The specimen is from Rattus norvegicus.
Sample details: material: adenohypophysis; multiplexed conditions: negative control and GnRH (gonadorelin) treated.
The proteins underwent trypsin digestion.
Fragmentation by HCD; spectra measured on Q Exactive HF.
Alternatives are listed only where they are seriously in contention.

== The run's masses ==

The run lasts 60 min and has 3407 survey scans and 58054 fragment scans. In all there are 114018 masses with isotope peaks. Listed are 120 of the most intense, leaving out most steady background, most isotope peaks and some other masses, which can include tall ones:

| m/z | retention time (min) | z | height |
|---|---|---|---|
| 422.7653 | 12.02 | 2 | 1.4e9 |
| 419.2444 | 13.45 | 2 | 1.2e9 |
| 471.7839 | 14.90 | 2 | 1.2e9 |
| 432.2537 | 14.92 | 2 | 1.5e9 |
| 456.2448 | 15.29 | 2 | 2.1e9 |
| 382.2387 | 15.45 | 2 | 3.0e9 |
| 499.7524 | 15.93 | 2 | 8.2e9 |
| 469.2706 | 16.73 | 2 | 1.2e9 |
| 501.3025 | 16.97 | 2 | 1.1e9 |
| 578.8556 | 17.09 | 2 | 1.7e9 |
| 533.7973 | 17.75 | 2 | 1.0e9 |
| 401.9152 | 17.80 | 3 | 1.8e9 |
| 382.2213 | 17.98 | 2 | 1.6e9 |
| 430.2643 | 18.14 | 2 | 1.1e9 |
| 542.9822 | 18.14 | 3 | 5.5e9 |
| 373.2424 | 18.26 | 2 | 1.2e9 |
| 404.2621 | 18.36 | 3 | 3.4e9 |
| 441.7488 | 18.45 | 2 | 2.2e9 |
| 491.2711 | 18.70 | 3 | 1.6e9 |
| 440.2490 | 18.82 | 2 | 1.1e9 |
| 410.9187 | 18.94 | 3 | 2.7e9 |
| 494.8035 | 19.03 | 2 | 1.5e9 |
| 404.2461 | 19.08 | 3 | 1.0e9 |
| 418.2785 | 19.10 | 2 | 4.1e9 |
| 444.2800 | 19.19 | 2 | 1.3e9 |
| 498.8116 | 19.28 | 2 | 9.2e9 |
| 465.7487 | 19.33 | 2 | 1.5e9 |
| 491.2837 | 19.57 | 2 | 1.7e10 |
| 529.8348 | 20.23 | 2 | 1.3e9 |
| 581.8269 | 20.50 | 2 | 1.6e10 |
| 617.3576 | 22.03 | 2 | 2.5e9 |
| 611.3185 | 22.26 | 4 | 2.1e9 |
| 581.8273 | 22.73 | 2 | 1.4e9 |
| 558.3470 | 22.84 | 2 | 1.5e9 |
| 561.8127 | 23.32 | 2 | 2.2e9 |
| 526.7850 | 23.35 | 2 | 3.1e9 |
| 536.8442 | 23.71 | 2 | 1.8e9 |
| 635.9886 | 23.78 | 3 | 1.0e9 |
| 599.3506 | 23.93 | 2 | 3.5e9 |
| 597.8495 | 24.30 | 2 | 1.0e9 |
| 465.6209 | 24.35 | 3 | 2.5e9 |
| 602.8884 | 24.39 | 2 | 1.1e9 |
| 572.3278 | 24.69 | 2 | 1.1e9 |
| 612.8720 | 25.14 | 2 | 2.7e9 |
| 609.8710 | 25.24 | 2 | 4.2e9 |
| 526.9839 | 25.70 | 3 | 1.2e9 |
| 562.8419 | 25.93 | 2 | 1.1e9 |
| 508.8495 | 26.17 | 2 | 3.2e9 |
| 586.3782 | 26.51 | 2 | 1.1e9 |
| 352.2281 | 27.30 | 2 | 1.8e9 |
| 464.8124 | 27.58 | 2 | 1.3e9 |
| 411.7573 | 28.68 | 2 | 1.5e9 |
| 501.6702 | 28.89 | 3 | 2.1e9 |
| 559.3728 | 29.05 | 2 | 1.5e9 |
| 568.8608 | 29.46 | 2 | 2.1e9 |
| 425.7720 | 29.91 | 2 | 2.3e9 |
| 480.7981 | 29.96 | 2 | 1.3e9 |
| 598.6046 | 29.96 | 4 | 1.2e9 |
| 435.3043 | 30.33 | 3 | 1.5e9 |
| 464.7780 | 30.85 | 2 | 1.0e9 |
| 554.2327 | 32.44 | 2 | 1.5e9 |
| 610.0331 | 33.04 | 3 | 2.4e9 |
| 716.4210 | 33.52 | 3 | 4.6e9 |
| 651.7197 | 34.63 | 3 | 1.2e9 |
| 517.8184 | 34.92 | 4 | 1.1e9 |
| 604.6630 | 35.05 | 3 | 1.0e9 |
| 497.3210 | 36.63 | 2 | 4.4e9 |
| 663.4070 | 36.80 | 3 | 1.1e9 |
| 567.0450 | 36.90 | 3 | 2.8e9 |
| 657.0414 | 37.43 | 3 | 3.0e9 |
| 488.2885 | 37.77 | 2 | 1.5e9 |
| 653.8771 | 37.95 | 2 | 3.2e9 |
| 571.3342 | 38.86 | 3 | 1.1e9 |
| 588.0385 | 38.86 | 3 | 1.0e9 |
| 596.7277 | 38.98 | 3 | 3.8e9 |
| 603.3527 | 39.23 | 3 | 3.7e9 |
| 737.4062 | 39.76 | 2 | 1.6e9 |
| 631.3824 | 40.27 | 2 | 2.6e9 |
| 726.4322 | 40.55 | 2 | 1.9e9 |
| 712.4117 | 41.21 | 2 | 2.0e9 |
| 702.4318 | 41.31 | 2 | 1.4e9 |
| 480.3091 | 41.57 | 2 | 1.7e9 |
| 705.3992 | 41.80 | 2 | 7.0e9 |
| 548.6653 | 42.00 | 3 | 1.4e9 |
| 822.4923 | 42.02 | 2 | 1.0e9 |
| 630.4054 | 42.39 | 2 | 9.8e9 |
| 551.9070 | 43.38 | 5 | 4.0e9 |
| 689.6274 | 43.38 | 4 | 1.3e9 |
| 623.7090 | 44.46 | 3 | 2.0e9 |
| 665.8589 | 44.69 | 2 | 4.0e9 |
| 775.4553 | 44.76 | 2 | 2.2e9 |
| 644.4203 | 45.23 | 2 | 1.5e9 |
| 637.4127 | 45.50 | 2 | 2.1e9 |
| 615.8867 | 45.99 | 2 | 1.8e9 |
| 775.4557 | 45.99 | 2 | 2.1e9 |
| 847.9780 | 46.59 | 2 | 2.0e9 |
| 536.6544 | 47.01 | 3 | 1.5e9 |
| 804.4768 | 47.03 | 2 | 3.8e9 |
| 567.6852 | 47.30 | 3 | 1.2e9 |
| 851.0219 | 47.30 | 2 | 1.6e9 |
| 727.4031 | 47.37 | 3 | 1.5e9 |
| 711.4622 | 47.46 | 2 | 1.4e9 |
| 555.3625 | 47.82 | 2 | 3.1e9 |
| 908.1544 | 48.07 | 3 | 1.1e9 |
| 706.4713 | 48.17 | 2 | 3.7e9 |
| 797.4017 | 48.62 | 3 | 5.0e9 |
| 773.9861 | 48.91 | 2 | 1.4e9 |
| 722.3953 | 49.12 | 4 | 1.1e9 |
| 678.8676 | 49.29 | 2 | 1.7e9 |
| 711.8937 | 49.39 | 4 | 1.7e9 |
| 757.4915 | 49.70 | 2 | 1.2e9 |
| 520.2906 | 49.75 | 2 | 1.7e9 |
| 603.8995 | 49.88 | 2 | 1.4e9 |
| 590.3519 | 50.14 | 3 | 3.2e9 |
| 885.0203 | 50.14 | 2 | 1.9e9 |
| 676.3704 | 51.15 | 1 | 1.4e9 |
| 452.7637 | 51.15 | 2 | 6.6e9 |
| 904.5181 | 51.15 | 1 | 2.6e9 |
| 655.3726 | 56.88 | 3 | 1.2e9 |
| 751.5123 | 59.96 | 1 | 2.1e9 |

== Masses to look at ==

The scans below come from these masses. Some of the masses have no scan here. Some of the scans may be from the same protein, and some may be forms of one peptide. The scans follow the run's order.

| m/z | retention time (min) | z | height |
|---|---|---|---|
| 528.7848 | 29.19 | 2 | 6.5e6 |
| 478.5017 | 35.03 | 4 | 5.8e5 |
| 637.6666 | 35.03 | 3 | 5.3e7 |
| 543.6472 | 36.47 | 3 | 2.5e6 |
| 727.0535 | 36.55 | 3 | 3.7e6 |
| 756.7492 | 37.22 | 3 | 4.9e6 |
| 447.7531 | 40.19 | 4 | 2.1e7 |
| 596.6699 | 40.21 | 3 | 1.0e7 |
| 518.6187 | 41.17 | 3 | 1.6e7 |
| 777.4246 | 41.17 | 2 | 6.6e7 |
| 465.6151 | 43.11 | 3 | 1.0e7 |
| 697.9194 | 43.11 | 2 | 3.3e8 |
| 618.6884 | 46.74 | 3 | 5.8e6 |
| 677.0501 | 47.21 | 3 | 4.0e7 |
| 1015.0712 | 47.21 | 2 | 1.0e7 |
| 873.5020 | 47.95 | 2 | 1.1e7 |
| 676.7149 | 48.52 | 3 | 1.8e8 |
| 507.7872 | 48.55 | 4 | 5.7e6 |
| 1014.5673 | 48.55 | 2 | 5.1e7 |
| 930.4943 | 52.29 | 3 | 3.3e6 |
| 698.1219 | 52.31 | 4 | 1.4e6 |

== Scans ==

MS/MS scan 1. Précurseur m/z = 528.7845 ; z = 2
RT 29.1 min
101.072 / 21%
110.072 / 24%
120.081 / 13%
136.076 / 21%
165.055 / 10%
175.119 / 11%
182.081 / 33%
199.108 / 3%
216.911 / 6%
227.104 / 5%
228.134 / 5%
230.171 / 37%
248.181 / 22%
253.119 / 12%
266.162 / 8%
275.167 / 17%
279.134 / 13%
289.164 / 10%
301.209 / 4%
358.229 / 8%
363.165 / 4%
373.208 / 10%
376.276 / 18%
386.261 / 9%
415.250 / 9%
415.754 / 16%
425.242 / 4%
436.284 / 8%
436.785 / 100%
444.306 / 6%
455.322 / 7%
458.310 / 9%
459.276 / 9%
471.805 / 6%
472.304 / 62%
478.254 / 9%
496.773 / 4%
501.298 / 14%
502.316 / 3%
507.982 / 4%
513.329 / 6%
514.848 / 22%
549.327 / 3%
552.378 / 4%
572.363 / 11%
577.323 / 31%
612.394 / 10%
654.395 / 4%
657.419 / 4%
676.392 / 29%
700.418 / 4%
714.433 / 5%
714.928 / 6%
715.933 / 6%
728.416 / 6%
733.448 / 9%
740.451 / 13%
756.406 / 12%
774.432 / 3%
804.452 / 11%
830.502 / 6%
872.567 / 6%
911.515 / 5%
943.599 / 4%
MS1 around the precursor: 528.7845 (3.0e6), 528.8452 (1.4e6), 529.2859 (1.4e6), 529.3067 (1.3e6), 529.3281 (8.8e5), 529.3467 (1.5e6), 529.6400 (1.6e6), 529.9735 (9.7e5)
Rank 1: (tmt)-M(ox)TVVQAY
Reliability: near certain, 99%
From: Plasma membrane calcium-transporting ATPase 2 (Atp2b2, P11506) (or a close relative)
Interpreted peaks: intact tag 230.171, y(1) 182.081, b(3) 577.323, b(4) 676.392, imm. Q 101.072, imm. Y 136.076, b(5)-CH4SO 740.451, y(2) 253.119, b(5) 804.452, b(4)-CH4SO 612.394, b(2) 478.254, y(3)-H2O 363.165, a(3) 549.327

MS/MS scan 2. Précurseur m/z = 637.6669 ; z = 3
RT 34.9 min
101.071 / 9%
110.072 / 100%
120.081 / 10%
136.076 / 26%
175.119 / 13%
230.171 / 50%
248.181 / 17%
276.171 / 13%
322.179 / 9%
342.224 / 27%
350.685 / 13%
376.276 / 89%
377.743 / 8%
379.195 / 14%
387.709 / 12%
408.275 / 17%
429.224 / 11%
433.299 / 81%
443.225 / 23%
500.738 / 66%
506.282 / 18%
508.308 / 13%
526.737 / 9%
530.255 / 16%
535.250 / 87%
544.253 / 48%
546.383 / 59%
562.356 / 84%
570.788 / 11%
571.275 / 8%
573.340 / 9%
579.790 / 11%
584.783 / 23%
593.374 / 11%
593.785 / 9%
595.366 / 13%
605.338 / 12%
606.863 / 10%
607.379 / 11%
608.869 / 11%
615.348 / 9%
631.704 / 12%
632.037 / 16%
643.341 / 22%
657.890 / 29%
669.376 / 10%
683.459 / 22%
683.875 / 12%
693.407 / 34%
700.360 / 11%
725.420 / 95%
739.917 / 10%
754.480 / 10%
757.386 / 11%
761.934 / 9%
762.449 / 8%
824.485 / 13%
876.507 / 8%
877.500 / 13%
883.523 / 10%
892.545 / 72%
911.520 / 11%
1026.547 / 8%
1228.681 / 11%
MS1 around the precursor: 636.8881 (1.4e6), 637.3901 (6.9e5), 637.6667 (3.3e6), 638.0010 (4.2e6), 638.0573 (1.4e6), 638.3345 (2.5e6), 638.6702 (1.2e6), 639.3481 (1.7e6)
Rank 1: (tmt)-FEHGGQDSVYWK(tmt)
Reliability: near certain, 99%
From: F-box protein 2 (Fbxo2, A0A8I6A9Y7)
Interpreted peaks: imm. H 110.072, y(3) 725.420, y(1) 376.276, b(8)-H2O++ 535.250, y(2) 562.356, b(7)++ 500.738, intact tag 230.171, b(8)++ 544.253, imm. Y 136.076, b(6)++ 443.225, b(9)-H2O++ 584.783, b(3) 643.341, b(2) 506.282, b(5)++ 379.195, b(4)++ 350.685, y(4) 824.485, b(5) 757.386, b(4) 700.360, y(5) 911.520, imm. F 120.081, a(3) 615.348, imm. Q 101.071, b(9)++ 593.785, y(6) 1026.547

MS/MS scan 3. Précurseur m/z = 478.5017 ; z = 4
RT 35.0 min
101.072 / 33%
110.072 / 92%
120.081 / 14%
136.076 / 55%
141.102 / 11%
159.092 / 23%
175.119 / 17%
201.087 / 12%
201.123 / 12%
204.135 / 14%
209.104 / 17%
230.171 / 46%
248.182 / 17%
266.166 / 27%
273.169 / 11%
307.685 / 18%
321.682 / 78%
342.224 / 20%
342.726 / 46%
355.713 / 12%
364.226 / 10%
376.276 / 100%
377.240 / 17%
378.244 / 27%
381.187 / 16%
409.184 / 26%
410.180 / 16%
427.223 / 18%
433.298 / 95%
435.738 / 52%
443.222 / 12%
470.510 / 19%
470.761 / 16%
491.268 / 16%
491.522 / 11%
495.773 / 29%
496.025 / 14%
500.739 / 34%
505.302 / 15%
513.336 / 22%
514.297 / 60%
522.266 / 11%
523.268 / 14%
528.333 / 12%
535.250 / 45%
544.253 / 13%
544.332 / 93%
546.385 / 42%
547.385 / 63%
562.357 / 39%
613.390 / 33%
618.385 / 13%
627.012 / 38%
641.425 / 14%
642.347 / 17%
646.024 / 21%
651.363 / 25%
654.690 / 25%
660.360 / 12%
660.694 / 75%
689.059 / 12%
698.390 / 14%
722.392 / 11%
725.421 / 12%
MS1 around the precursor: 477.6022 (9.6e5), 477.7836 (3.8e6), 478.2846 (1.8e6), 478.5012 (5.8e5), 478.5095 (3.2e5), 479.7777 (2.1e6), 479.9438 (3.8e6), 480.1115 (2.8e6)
Same neutral mass as scan 2, in a different charge state and at about the same time. Shared peaks include that scan's b(6)++, b(7)++, b(8)++, y(1), y(2) and y(3).
Rank 1: (tmt)-FEHGGQDSVYWK(tmt)
Reliability: near certain, 98%
From: F-box protein 2 (Fbxo2, A0A8I6A9Y7)
Interpreted peaks: y(1) 376.276, imm. H 110.072, imm. Y 136.076, intact tag 230.171, b(8)-H2O++ 535.250, y(2) 562.357, b(7)++ 500.739, imm. Q 101.072, imm. W 159.092, b(1) 377.240, imm. F 120.081, b(8)++ 544.253, y(3) 725.421, b(6)++ 443.222, y(2)-NH3++ 273.169

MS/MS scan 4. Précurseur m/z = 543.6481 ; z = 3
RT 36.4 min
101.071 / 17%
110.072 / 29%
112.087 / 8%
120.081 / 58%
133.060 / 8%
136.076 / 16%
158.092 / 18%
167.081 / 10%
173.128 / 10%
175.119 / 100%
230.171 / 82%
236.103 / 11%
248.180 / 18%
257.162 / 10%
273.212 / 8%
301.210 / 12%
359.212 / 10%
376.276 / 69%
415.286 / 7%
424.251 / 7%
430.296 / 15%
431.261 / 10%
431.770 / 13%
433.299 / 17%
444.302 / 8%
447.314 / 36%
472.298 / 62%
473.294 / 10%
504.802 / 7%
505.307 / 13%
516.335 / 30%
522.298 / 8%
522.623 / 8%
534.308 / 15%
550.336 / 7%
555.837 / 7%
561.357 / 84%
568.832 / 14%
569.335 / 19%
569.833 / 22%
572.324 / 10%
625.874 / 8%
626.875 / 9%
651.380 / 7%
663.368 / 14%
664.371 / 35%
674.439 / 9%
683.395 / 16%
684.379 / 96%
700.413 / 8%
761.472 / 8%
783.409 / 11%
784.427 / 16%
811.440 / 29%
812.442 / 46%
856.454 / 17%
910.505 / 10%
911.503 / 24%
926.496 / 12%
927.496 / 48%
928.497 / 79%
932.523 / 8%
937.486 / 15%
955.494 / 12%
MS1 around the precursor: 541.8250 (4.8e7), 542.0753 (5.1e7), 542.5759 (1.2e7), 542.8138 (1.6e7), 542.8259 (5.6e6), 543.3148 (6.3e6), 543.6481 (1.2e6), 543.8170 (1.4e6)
Rank 1: (tmt)-EIPDPSSINAK(tmt)
Reliability: near certain, 99%
From: Plasma membrane calcium-transporting ATPase 2 (Atp2b2, P11506)
Interpreted peaks: b(4) 684.379, y(3) 561.357, intact tag 230.171, y(1) 376.276, b(2) 472.298, a(7) 927.496, y(2) 447.314, b(7)-H2O 937.486, b(7) 955.494, b(1) 359.212, y(4) 674.439, y(5) 761.472, a(2) 444.302

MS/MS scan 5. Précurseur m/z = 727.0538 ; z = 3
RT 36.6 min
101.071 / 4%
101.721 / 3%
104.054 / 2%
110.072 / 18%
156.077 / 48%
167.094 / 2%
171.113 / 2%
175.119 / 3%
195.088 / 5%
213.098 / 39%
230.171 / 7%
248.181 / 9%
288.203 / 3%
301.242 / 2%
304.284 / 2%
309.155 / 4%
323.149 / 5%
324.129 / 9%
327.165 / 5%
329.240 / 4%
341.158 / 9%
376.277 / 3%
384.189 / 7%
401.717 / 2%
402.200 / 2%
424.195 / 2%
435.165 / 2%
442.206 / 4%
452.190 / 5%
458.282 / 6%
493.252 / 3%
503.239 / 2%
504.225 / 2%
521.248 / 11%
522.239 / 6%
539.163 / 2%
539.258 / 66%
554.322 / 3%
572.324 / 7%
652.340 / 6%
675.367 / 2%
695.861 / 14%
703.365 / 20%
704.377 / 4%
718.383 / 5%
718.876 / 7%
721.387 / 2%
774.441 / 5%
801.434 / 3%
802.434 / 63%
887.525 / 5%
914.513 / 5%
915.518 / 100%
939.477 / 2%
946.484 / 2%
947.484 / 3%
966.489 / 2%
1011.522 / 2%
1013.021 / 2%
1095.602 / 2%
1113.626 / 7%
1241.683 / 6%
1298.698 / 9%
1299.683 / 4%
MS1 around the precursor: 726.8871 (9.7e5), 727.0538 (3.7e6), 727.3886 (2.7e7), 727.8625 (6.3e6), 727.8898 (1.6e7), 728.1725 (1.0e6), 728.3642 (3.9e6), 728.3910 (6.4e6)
Rank 1: no reliable match

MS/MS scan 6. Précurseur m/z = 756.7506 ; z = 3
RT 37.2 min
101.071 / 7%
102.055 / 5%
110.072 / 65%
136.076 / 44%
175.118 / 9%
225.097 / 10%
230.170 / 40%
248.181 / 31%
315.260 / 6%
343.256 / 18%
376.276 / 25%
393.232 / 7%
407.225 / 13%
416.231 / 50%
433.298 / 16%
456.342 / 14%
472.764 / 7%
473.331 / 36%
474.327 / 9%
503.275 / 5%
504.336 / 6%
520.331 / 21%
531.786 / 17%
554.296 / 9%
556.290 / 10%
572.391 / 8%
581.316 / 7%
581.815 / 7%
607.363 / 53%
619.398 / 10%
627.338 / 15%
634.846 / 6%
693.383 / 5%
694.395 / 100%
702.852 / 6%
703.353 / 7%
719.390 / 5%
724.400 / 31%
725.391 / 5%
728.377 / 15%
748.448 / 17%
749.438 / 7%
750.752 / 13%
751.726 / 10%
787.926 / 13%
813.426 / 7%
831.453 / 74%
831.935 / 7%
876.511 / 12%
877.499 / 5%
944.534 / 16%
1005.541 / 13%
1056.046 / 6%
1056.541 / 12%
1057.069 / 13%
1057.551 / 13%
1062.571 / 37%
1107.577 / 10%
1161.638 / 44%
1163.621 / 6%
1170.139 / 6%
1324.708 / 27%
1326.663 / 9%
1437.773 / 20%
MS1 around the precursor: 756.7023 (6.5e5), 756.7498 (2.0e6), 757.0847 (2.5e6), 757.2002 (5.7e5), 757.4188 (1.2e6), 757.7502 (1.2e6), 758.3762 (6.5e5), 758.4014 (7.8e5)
Rank 1: (tmt)-IIYEQEGVYIHSSSGK(tmt)
Reliability: near certain, 99%
From: TBC1 domain family, member 15 (Tbc1d15, F7EZ89)
Interpreted peaks: y(5) 694.395, y(6) 831.453, imm. H 110.072, y(4) 607.363, y(6)++ 416.231, imm. Y 136.076, b(8) 1161.638, intact tag 230.170, b(7) 1062.571, b(9) 1324.708, y(1) 376.276, y(3) 520.331, b(10) 1437.773, b(1) 343.256, b(4) 748.448, y(2) 433.298, y(7) 944.534, b(2) 456.342, b(6) 1005.541, precursor-H2O+++ 750.752, b(11)++ 787.926, y(6)-H2O++ 407.225, b(5) 876.511, internal HS 225.097, b(3) 619.398, imm. Q 101.071, a(1) 315.260, imm. E 102.055

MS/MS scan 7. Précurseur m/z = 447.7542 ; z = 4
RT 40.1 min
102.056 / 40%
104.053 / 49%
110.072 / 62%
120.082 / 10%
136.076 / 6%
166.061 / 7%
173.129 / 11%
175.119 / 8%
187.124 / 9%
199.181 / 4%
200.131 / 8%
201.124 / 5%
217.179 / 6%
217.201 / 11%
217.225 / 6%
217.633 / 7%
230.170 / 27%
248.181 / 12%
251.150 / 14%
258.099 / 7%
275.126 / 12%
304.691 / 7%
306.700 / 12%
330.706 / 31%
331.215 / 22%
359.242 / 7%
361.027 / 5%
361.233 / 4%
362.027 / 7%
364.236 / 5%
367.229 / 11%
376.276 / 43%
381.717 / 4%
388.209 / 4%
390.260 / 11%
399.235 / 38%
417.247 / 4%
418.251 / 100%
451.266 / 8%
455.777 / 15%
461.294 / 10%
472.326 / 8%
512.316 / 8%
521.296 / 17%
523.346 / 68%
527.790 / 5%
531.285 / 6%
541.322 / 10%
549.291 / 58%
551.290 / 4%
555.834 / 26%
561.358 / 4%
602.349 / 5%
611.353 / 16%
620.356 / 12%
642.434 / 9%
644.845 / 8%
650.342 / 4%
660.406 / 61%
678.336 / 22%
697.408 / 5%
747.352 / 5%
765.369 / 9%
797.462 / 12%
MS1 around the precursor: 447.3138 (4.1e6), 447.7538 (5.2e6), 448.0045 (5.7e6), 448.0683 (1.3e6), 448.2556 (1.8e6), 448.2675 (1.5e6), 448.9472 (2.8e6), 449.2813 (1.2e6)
Rank 1: (tmt)-TSMESLIHHFK(tmt)
Reliability: near certain, 99%
From: NADH dehydrogenase [ubiquinone] iron-sulfur protein 2, mitochondrial (Ndufs2, Q641Y2)
Interpreted peaks: b(2) 418.251, y(2) 523.346, imm. H 110.072, y(3) 660.406, b(3) 549.291, imm. M 104.053, y(1) 376.276, imm. E 102.056, y(4)++ 399.235, y(3)++ 330.706, intact tag 230.170, y(7)++ 555.834, b(4) 678.336, b(1) 331.215, a(3) 521.296, y(8)-H2O++ 611.353, y(5)++ 455.777, internal IH 251.150, internal HH 275.126, y(4) 797.462, y(8)++ 620.356, a(2) 390.260, internal SL-CO 173.129, imm. F 120.082, b(5) 765.369, internal SLIH 451.266, y(6)++ 512.316, b(3)-H2O 531.285, b(5)-H2O 747.352, internal SL 201.124, internal LIH 364.236, internal IHH 388.209, a(4) 650.342

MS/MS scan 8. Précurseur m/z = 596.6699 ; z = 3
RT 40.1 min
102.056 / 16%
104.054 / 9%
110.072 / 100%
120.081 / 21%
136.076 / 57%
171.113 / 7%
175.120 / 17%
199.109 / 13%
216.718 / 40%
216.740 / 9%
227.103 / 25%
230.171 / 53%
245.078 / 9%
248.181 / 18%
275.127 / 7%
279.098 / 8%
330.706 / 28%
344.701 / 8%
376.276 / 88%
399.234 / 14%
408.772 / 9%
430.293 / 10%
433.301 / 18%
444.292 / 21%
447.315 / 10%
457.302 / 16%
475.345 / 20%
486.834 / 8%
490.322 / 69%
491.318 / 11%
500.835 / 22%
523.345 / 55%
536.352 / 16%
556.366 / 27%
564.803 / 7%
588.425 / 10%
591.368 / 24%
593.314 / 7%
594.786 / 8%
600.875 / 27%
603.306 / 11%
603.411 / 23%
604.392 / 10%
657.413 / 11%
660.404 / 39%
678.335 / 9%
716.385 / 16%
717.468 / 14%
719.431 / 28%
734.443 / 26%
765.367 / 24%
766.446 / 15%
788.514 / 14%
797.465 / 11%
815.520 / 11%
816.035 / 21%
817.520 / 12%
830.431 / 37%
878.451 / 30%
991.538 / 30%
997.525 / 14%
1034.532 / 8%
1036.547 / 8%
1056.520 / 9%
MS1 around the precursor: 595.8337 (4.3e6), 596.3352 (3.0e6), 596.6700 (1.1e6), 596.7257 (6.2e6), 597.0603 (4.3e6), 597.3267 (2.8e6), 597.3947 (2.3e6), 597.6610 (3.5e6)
The same neutral mass as scan 7, in a different charge state and at about the same time. Shared peaks include that scan's b(4), b(5), y(1), y(2), y(3), y(3)++, y(4) and y(4)++.
Rank 1: (tmt)-TSMESLIHHFK(tmt)
Reliability: near certain, 99%
From: NADH dehydrogenase [ubiquinone] iron-sulfur protein 2, mitochondrial (Ndufs2, Q641Y2)
Interpreted peaks: imm. H 110.072, y(1) 376.276, y(2) 523.345, intact tag 230.171, y(3) 660.404, b(6) 878.451, b(7) 991.538, y(3)++ 330.706, b(5) 765.367, imm. F 120.081, imm. E 102.056, y(4)++ 399.234, y(4) 797.465, imm. M 104.054, b(4) 678.335, b(8)++ 564.803

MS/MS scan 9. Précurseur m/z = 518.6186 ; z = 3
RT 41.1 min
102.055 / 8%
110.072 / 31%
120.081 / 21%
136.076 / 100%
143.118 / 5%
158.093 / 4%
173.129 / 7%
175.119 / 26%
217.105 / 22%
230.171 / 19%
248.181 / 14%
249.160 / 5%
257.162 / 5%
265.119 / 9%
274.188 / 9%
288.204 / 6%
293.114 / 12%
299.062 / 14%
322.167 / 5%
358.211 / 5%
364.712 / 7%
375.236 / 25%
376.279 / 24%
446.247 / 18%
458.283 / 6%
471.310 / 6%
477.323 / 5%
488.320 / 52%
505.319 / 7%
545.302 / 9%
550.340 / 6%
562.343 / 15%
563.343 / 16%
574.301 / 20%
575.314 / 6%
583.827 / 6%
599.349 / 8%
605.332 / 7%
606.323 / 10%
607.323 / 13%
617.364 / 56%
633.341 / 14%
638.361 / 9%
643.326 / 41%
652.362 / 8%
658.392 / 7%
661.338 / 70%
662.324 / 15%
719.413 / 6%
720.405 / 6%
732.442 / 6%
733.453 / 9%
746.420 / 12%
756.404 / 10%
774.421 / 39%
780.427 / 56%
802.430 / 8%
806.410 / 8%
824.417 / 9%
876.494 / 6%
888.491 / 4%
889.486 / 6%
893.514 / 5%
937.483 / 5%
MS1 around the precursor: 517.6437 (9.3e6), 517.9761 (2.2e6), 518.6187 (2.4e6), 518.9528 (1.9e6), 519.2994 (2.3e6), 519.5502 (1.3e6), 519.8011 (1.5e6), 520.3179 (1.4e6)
Rank 1: (tmt)-TDAGSLYELTVR
Reliability: near certain, 99%
From: F-box protein 2 (Fbxo2, A0A8I6A9Y7)
Interpreted peaks: imm. Y 136.076, b(5) 661.338, y(6) 780.427, y(5) 617.364, y(4) 488.320, b(5)-H2O 643.326, b(6) 774.421, y(1) 175.119, y(3) 375.236, b(4) 574.301, intact tag 230.171, b(2) 446.247, a(5) 633.341, internal YE 293.114, b(6)-H2O 756.404, y(2) 274.188, internal YE-CO 265.119, y(5)-H2O 599.349, imm. E 102.055, y(2)-NH3 257.162, y(7) 893.514, b(7) 937.483, y(3)-NH3 358.211, y(1)-NH3 158.093

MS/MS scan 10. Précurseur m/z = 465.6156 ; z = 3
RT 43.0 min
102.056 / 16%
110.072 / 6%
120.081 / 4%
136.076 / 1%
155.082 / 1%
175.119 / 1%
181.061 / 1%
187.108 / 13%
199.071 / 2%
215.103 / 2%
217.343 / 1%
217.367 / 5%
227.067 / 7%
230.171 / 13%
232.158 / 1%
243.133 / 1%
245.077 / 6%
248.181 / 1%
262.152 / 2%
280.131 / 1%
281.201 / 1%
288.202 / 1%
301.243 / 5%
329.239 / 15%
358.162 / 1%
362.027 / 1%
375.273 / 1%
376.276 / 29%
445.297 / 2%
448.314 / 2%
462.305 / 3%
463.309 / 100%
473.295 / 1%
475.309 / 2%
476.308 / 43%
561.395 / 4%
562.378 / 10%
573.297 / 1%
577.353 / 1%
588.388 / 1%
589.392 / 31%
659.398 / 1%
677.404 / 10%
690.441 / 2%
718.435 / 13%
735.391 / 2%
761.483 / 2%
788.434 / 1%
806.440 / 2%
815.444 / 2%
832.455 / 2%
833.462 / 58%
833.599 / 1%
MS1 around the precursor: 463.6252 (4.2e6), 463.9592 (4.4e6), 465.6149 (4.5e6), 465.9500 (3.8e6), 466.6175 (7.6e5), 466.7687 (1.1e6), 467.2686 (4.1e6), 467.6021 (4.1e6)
Rank 1: (tmt)-VFIEDVSK(tmt)
Reliability: near certain, 99%
From: Argininosuccinate synthase (Ass1, P09034)
Interpreted peaks: y(2) 463.309, b(5) 833.462, b(2) 476.308, b(3) 589.392, y(1) 376.276, imm. E 102.056, b(1) 329.239, internal VS 187.108, b(4) 718.435, intact tag 230.171, y(4) 677.404, y(3) 562.378, internal ED-H2O 227.067, internal ED 245.077, a(1) 301.243, a(3) 561.395, imm. F 120.081, a(2) 448.314, internal DV 215.103, a(4) 690.441, b(5)-H2O 815.444, y(5) 806.440, y(2)-H2O 445.297, y(2)++ 232.158, internal IE 243.133, y(5)-H2O 788.434, internal IED 358.162, y(4)-H2O 659.398

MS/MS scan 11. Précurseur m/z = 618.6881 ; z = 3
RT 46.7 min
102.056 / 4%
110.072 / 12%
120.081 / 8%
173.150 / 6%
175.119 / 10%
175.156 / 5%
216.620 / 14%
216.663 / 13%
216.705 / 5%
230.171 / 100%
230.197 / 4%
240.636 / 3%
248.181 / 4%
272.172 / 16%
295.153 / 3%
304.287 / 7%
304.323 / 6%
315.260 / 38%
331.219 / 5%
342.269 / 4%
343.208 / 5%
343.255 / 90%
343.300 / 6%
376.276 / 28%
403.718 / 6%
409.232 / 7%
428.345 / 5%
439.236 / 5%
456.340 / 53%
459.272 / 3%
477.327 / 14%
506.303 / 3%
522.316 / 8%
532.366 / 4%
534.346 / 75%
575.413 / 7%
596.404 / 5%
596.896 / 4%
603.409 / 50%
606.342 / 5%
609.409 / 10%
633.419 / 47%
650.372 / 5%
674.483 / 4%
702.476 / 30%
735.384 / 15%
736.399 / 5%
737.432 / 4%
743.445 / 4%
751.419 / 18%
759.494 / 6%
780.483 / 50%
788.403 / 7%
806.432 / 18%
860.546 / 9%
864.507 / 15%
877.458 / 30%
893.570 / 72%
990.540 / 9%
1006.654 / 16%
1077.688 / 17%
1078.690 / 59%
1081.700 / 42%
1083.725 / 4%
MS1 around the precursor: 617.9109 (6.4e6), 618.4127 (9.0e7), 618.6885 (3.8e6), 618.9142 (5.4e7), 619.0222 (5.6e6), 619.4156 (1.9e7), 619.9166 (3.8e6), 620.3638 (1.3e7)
Rank 1: (tmt)-QTFEAAILTQLHPR
Reliability: near certain, 98%
From: Exosome complex component RRP41 (Exosc4, D4A4Y0)
Interpreted peaks: intact tag 230.171, b(6) 877.458, b(5) 806.432, y(6) 751.419, y(2) 272.172, y(7) 864.507, b(4) 735.384, imm. H 110.072, y(1) 175.119, b(7) 990.540, y(4) 522.316, imm. F 120.081, b(5)-H2O 788.403, y(3) 409.232, b(3) 606.342, y(5) 650.372, imm. E 102.056, b(2) 459.272

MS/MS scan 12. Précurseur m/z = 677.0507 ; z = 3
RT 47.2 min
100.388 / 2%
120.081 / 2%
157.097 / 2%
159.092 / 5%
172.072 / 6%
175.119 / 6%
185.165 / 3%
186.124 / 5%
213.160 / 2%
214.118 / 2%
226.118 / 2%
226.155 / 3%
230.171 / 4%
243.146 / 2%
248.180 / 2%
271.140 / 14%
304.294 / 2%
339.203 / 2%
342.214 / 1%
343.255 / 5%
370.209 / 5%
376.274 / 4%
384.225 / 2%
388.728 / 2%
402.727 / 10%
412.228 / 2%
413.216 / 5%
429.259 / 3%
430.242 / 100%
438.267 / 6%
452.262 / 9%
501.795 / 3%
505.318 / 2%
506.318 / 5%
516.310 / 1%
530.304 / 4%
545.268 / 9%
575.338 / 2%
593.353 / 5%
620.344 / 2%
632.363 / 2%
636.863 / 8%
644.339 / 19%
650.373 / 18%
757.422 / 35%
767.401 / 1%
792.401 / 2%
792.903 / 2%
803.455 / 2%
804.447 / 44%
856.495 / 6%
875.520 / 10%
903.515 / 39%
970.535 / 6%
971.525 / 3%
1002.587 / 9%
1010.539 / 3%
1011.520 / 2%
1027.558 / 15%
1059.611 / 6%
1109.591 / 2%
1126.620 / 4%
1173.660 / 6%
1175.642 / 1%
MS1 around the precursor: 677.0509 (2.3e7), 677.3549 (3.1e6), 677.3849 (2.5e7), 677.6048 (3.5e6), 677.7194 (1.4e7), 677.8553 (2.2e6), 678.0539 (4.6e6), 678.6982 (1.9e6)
Rank 1: (tmt)-LYSGPGVVGNVLVDPSAR
Reliability: near certain, 99%
From: Mannose-1-phosphate guanylyltransferase catalytic subunit beta (Gmppb, A6I329)
Interpreted peaks: y(4) 430.242, b(6) 804.447, b(7) 903.515, y(7) 757.422, y(6) 644.339, b(4) 650.373, y(10) 1027.558, internal VGN 271.140, a(7) 875.520, b(8) 1002.587, y(5) 545.268, b(10) 1173.660, y(1) 175.119, y(8) 856.495, y(9) 970.535, internal GN 172.072, b(9) 1059.611, b(1) 343.255, b(2) 506.318, y(7)-H2O++ 370.209, y(4)-NH3 413.216, b(3) 593.353, internal NV-CO 186.124, y(11) 1126.620, intact tag 230.171, y(10)-NH3 1010.539, internal VL-CO 185.165, internal GV 157.097, b(4)-H2O 632.363, b(3)-H2O 575.338, internal GNVL 384.225, internal NV 214.118, internal VL 213.160, y(11)-NH3 1109.591, y(4)-H2O 412.228

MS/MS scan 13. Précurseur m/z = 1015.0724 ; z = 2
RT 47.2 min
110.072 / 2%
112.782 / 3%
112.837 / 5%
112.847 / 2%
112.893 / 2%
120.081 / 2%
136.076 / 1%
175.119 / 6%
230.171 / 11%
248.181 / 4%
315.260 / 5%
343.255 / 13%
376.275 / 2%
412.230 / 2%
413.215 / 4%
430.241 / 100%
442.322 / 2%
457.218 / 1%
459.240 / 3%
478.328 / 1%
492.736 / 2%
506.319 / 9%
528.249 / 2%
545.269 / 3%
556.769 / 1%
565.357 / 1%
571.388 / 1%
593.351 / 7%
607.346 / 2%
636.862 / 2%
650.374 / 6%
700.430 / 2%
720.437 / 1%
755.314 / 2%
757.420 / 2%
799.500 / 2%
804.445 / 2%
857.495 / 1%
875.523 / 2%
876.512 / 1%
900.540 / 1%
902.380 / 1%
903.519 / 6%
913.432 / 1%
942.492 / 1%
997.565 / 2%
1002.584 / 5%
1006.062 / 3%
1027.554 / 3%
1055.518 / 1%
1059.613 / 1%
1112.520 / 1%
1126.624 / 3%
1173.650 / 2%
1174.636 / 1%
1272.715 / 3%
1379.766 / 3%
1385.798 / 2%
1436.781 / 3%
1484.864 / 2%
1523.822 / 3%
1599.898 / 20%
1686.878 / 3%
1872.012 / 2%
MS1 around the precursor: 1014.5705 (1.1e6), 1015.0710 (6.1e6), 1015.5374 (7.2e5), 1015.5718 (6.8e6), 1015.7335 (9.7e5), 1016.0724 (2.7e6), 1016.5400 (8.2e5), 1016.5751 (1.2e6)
The same neutral mass as scan 12, at another charge and at about the same time. The peaks in common include that scan's b(9), b(10), y(1), y(4), y(5), y(7), y(10) and y(11).
Rank 1: (tmt)-LYSGPGVVGNVLVDPSAR
Reliability: near certain, 99%
From: Mannose-1-phosphate guanylyltransferase catalytic subunit beta (Gmppb, A6I329)
Interpreted peaks: y(4) 430.241, b(14) 1599.898, b(1) 343.255, intact tag 230.171, b(2) 506.319, b(3) 593.351, b(7) 903.519, b(4) 650.374, y(1) 175.119, b(8) 1002.584, a(1) 315.260, y(4)-NH3 413.215, y(17) 1686.878, y(10) 1027.554, y(16) 1523.822, y(11) 1126.624, y(14) 1379.766, b(11) 1272.715, y(15) 1436.781, y(5) 545.269, precursor-H2O++ 1006.062, b(6) 804.445, a(7) 875.523, b(13) 1484.864, b(10) 1173.650, b(12) 1385.798, y(4)-H2O 412.230, y(7) 757.420, a(2) 478.328, b(9) 1059.613, a(3) 565.357, imm. Y 136.076

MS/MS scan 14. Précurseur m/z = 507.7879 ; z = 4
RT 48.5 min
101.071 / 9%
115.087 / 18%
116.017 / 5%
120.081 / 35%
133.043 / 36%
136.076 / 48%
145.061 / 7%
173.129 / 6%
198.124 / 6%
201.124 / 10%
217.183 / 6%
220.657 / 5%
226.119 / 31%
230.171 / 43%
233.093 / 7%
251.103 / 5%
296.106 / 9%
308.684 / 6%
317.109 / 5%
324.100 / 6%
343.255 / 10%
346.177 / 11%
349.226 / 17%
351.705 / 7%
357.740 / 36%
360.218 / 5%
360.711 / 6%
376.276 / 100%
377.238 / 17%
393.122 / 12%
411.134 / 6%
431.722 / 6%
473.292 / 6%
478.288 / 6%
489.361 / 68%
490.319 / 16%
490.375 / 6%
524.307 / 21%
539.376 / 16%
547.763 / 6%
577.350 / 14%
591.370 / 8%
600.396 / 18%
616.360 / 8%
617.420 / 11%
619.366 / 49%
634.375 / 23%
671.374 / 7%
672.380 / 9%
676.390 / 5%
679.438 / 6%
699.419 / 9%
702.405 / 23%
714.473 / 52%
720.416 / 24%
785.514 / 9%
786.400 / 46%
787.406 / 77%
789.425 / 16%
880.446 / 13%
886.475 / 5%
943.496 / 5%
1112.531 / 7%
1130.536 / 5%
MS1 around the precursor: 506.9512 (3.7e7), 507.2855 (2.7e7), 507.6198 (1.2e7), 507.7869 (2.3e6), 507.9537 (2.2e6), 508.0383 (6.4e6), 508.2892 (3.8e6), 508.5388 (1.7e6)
Rank 1: (tmt)-FELTC(cam)YSLAPQIK(tmt)
Reliability: near certain, 98%
From: Argininosuccinate synthase (Ass1, P09034)
Interpreted peaks: y(1) 376.276, y(2) 489.361, y(4) 714.473, b(3) 619.366, imm. Y 136.076, intact tag 230.171, y(4)++ 357.740, imm. C(cam) 133.043, imm. F 120.081, internal PQ 226.119, b(4) 720.416, b(4)-H2O 702.405, y(3)-NH3 600.396, y(4)-NH3++ 349.226, b(1) 377.238, b(5) 880.446, internal C(cam)YS-H2O 393.122, y(3) 617.420, internal SL 201.124, internal C(cam)Y-CO 296.106, imm. Q 101.071, y(5) 785.514, a(3) 591.370, internal YS-H2O 233.093, b(7)-H2O 1112.531, a(2) 478.288, internal PQ-CO 198.124, internal C(cam)YS 411.134, internal SL-CO 173.129, internal C(cam)Y 324.100, internal YS 251.103, b(7) 1130.536
Probably mixed in: (tmt)-FFFDVGSNK(tmt) [z=3] - y(2) 490.319, b(2) 524.307, y(3) 577.350, y(4) 634.375, b(3) 671.374, b(4) 786.400

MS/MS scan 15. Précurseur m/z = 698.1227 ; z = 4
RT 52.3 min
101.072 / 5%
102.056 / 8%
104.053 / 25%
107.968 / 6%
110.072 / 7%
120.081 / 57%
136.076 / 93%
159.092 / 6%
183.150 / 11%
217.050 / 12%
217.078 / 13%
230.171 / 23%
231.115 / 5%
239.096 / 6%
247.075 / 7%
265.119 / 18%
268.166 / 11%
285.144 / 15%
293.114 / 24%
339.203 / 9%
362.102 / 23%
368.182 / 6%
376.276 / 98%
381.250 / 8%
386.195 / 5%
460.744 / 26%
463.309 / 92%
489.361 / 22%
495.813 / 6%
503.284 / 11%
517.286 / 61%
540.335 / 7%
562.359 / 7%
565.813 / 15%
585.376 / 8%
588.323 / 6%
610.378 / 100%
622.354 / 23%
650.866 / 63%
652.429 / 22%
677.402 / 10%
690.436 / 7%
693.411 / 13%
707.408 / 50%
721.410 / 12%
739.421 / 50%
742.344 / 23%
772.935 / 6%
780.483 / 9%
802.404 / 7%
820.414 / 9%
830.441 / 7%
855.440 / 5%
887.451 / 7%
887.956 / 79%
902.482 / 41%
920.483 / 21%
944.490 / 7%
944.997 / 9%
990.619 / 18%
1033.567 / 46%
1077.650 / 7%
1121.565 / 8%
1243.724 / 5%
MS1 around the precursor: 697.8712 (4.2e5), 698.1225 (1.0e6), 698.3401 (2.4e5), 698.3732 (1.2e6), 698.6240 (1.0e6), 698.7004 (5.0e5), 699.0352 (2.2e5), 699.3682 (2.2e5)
Rank 1: (tmt)-PGGVHQDLPLGLMDDIYEFSK(tmt)
Reliability: near certain, 99%
From: NADH dehydrogenase [ubiquinone] iron-sulfur protein 2, mitochondrial (Ndufs2, Q641Y2)
Interpreted peaks: y(3) 610.378, y(1) 376.276, imm. Y 136.076, y(2) 463.309, b(15)++ 887.956, b(11)++ 650.866, b(8)++ 517.286, imm. F 120.081, b(12)++ 707.408, y(4) 739.421, b(8) 1033.567, y(5) 902.482, b(7)++ 460.744, imm. M 104.053, internal YE 293.114, intact tag 230.171, b(10)++ 622.354, internal MDD 362.102, b(7) 920.483, internal YE-CO 265.119, b(9)++ 565.813, y(4)-H2O 721.410, internal PLG 268.166, b(5) 677.402, b(16)++ M+1 944.997, b(5)++ 339.203, imm. E 102.056, internal LPLG 381.250, b(16)++ 944.490, internal MD 247.075, b(14)++ 830.441, b(4) 540.335, imm. H 110.072, b(13)++ 772.935, imm. Q 101.072

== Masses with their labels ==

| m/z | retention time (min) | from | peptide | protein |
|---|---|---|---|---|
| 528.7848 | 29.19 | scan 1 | (tmt)-M(ox)TVVQAY | Atp2b2 (or a close relative) |
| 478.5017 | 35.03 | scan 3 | (tmt)-FEHGGQDSVYWK(tmt) | Fbxo2 |
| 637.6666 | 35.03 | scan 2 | (tmt)-FEHGGQDSVYWK(tmt) | Fbxo2 |
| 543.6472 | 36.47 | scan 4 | (tmt)-EIPDPSSINAK(tmt) | Atp2b2 |
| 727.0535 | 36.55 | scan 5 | unknown | - |
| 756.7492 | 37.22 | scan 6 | (tmt)-IIYEQEGVYIHSSSGK(tmt) | Tbc1d15 |
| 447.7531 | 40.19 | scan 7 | (tmt)-TSMESLIHHFK(tmt) | Ndufs2 |
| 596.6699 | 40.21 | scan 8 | (tmt)-TSMESLIHHFK(tmt) | Ndufs2 |
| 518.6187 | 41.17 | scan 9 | (tmt)-TDAGSLYELTVR | Fbxo2 |
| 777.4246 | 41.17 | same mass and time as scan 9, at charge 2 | (tmt)-TDAGSLYELTVR | Fbxo2 |
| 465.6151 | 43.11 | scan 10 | (tmt)-VFIEDVSK(tmt) | Ass1 |
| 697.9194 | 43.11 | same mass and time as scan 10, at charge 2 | (tmt)-VFIEDVSK(tmt) | Ass1 |
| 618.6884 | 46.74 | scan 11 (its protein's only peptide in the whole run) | (tmt)-QTFEAAILTQLHPR | Exosc4 (rests on one peptide) |
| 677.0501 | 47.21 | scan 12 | (tmt)-LYSGPGVVGNVLVDPSAR | Gmppb |
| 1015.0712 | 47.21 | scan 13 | (tmt)-LYSGPGVVGNVLVDPSAR | Gmppb |
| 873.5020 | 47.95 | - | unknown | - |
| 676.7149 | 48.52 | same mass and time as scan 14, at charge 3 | (tmt)-FELTC(cam)YSLAPQIK(tmt) | Ass1 |
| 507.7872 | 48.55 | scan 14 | (tmt)-FELTC(cam)YSLAPQIK(tmt) | Ass1 |
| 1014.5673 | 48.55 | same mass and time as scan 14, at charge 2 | (tmt)-FELTC(cam)YSLAPQIK(tmt) | Ass1 |
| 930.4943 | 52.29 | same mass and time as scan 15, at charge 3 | (tmt)-PGGVHQDLPLGLMDDIYEFSK(tmt) | Ndufs2 |
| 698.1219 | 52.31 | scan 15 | (tmt)-PGGVHQDLPLGLMDDIYEFSK(tmt) | Ndufs2 |

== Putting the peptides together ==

- Scans 1 and 4: 2 peptides of Plasma membrane calcium-transporting ATPase 2 (Atp2b2, P11506). These scans cover residues 509-515 and 523-533 of its 1243 residues. 1 of the peptides could also come from a close relative.
- Scans 2, 3 and 9: 2 peptides of F-box protein 2 (Fbxo2, A0A8I6A9Y7). These scans cover residues 311-322 and 366-377 of its 393 residues.
- Scans 7, 8 and 15: 2 peptides of NADH dehydrogenase [ubiquinone] iron-sulfur protein 2, mitochondrial (Ndufs2, Q641Y2). These scans cover residues 229-249 and 373-383 of its 463 residues.
- Scans 10 and 14: 2 peptides of Argininosuccinate synthase (Ass1, P09034). These scans cover residues 59-66 and 128-140 of its 412 residues.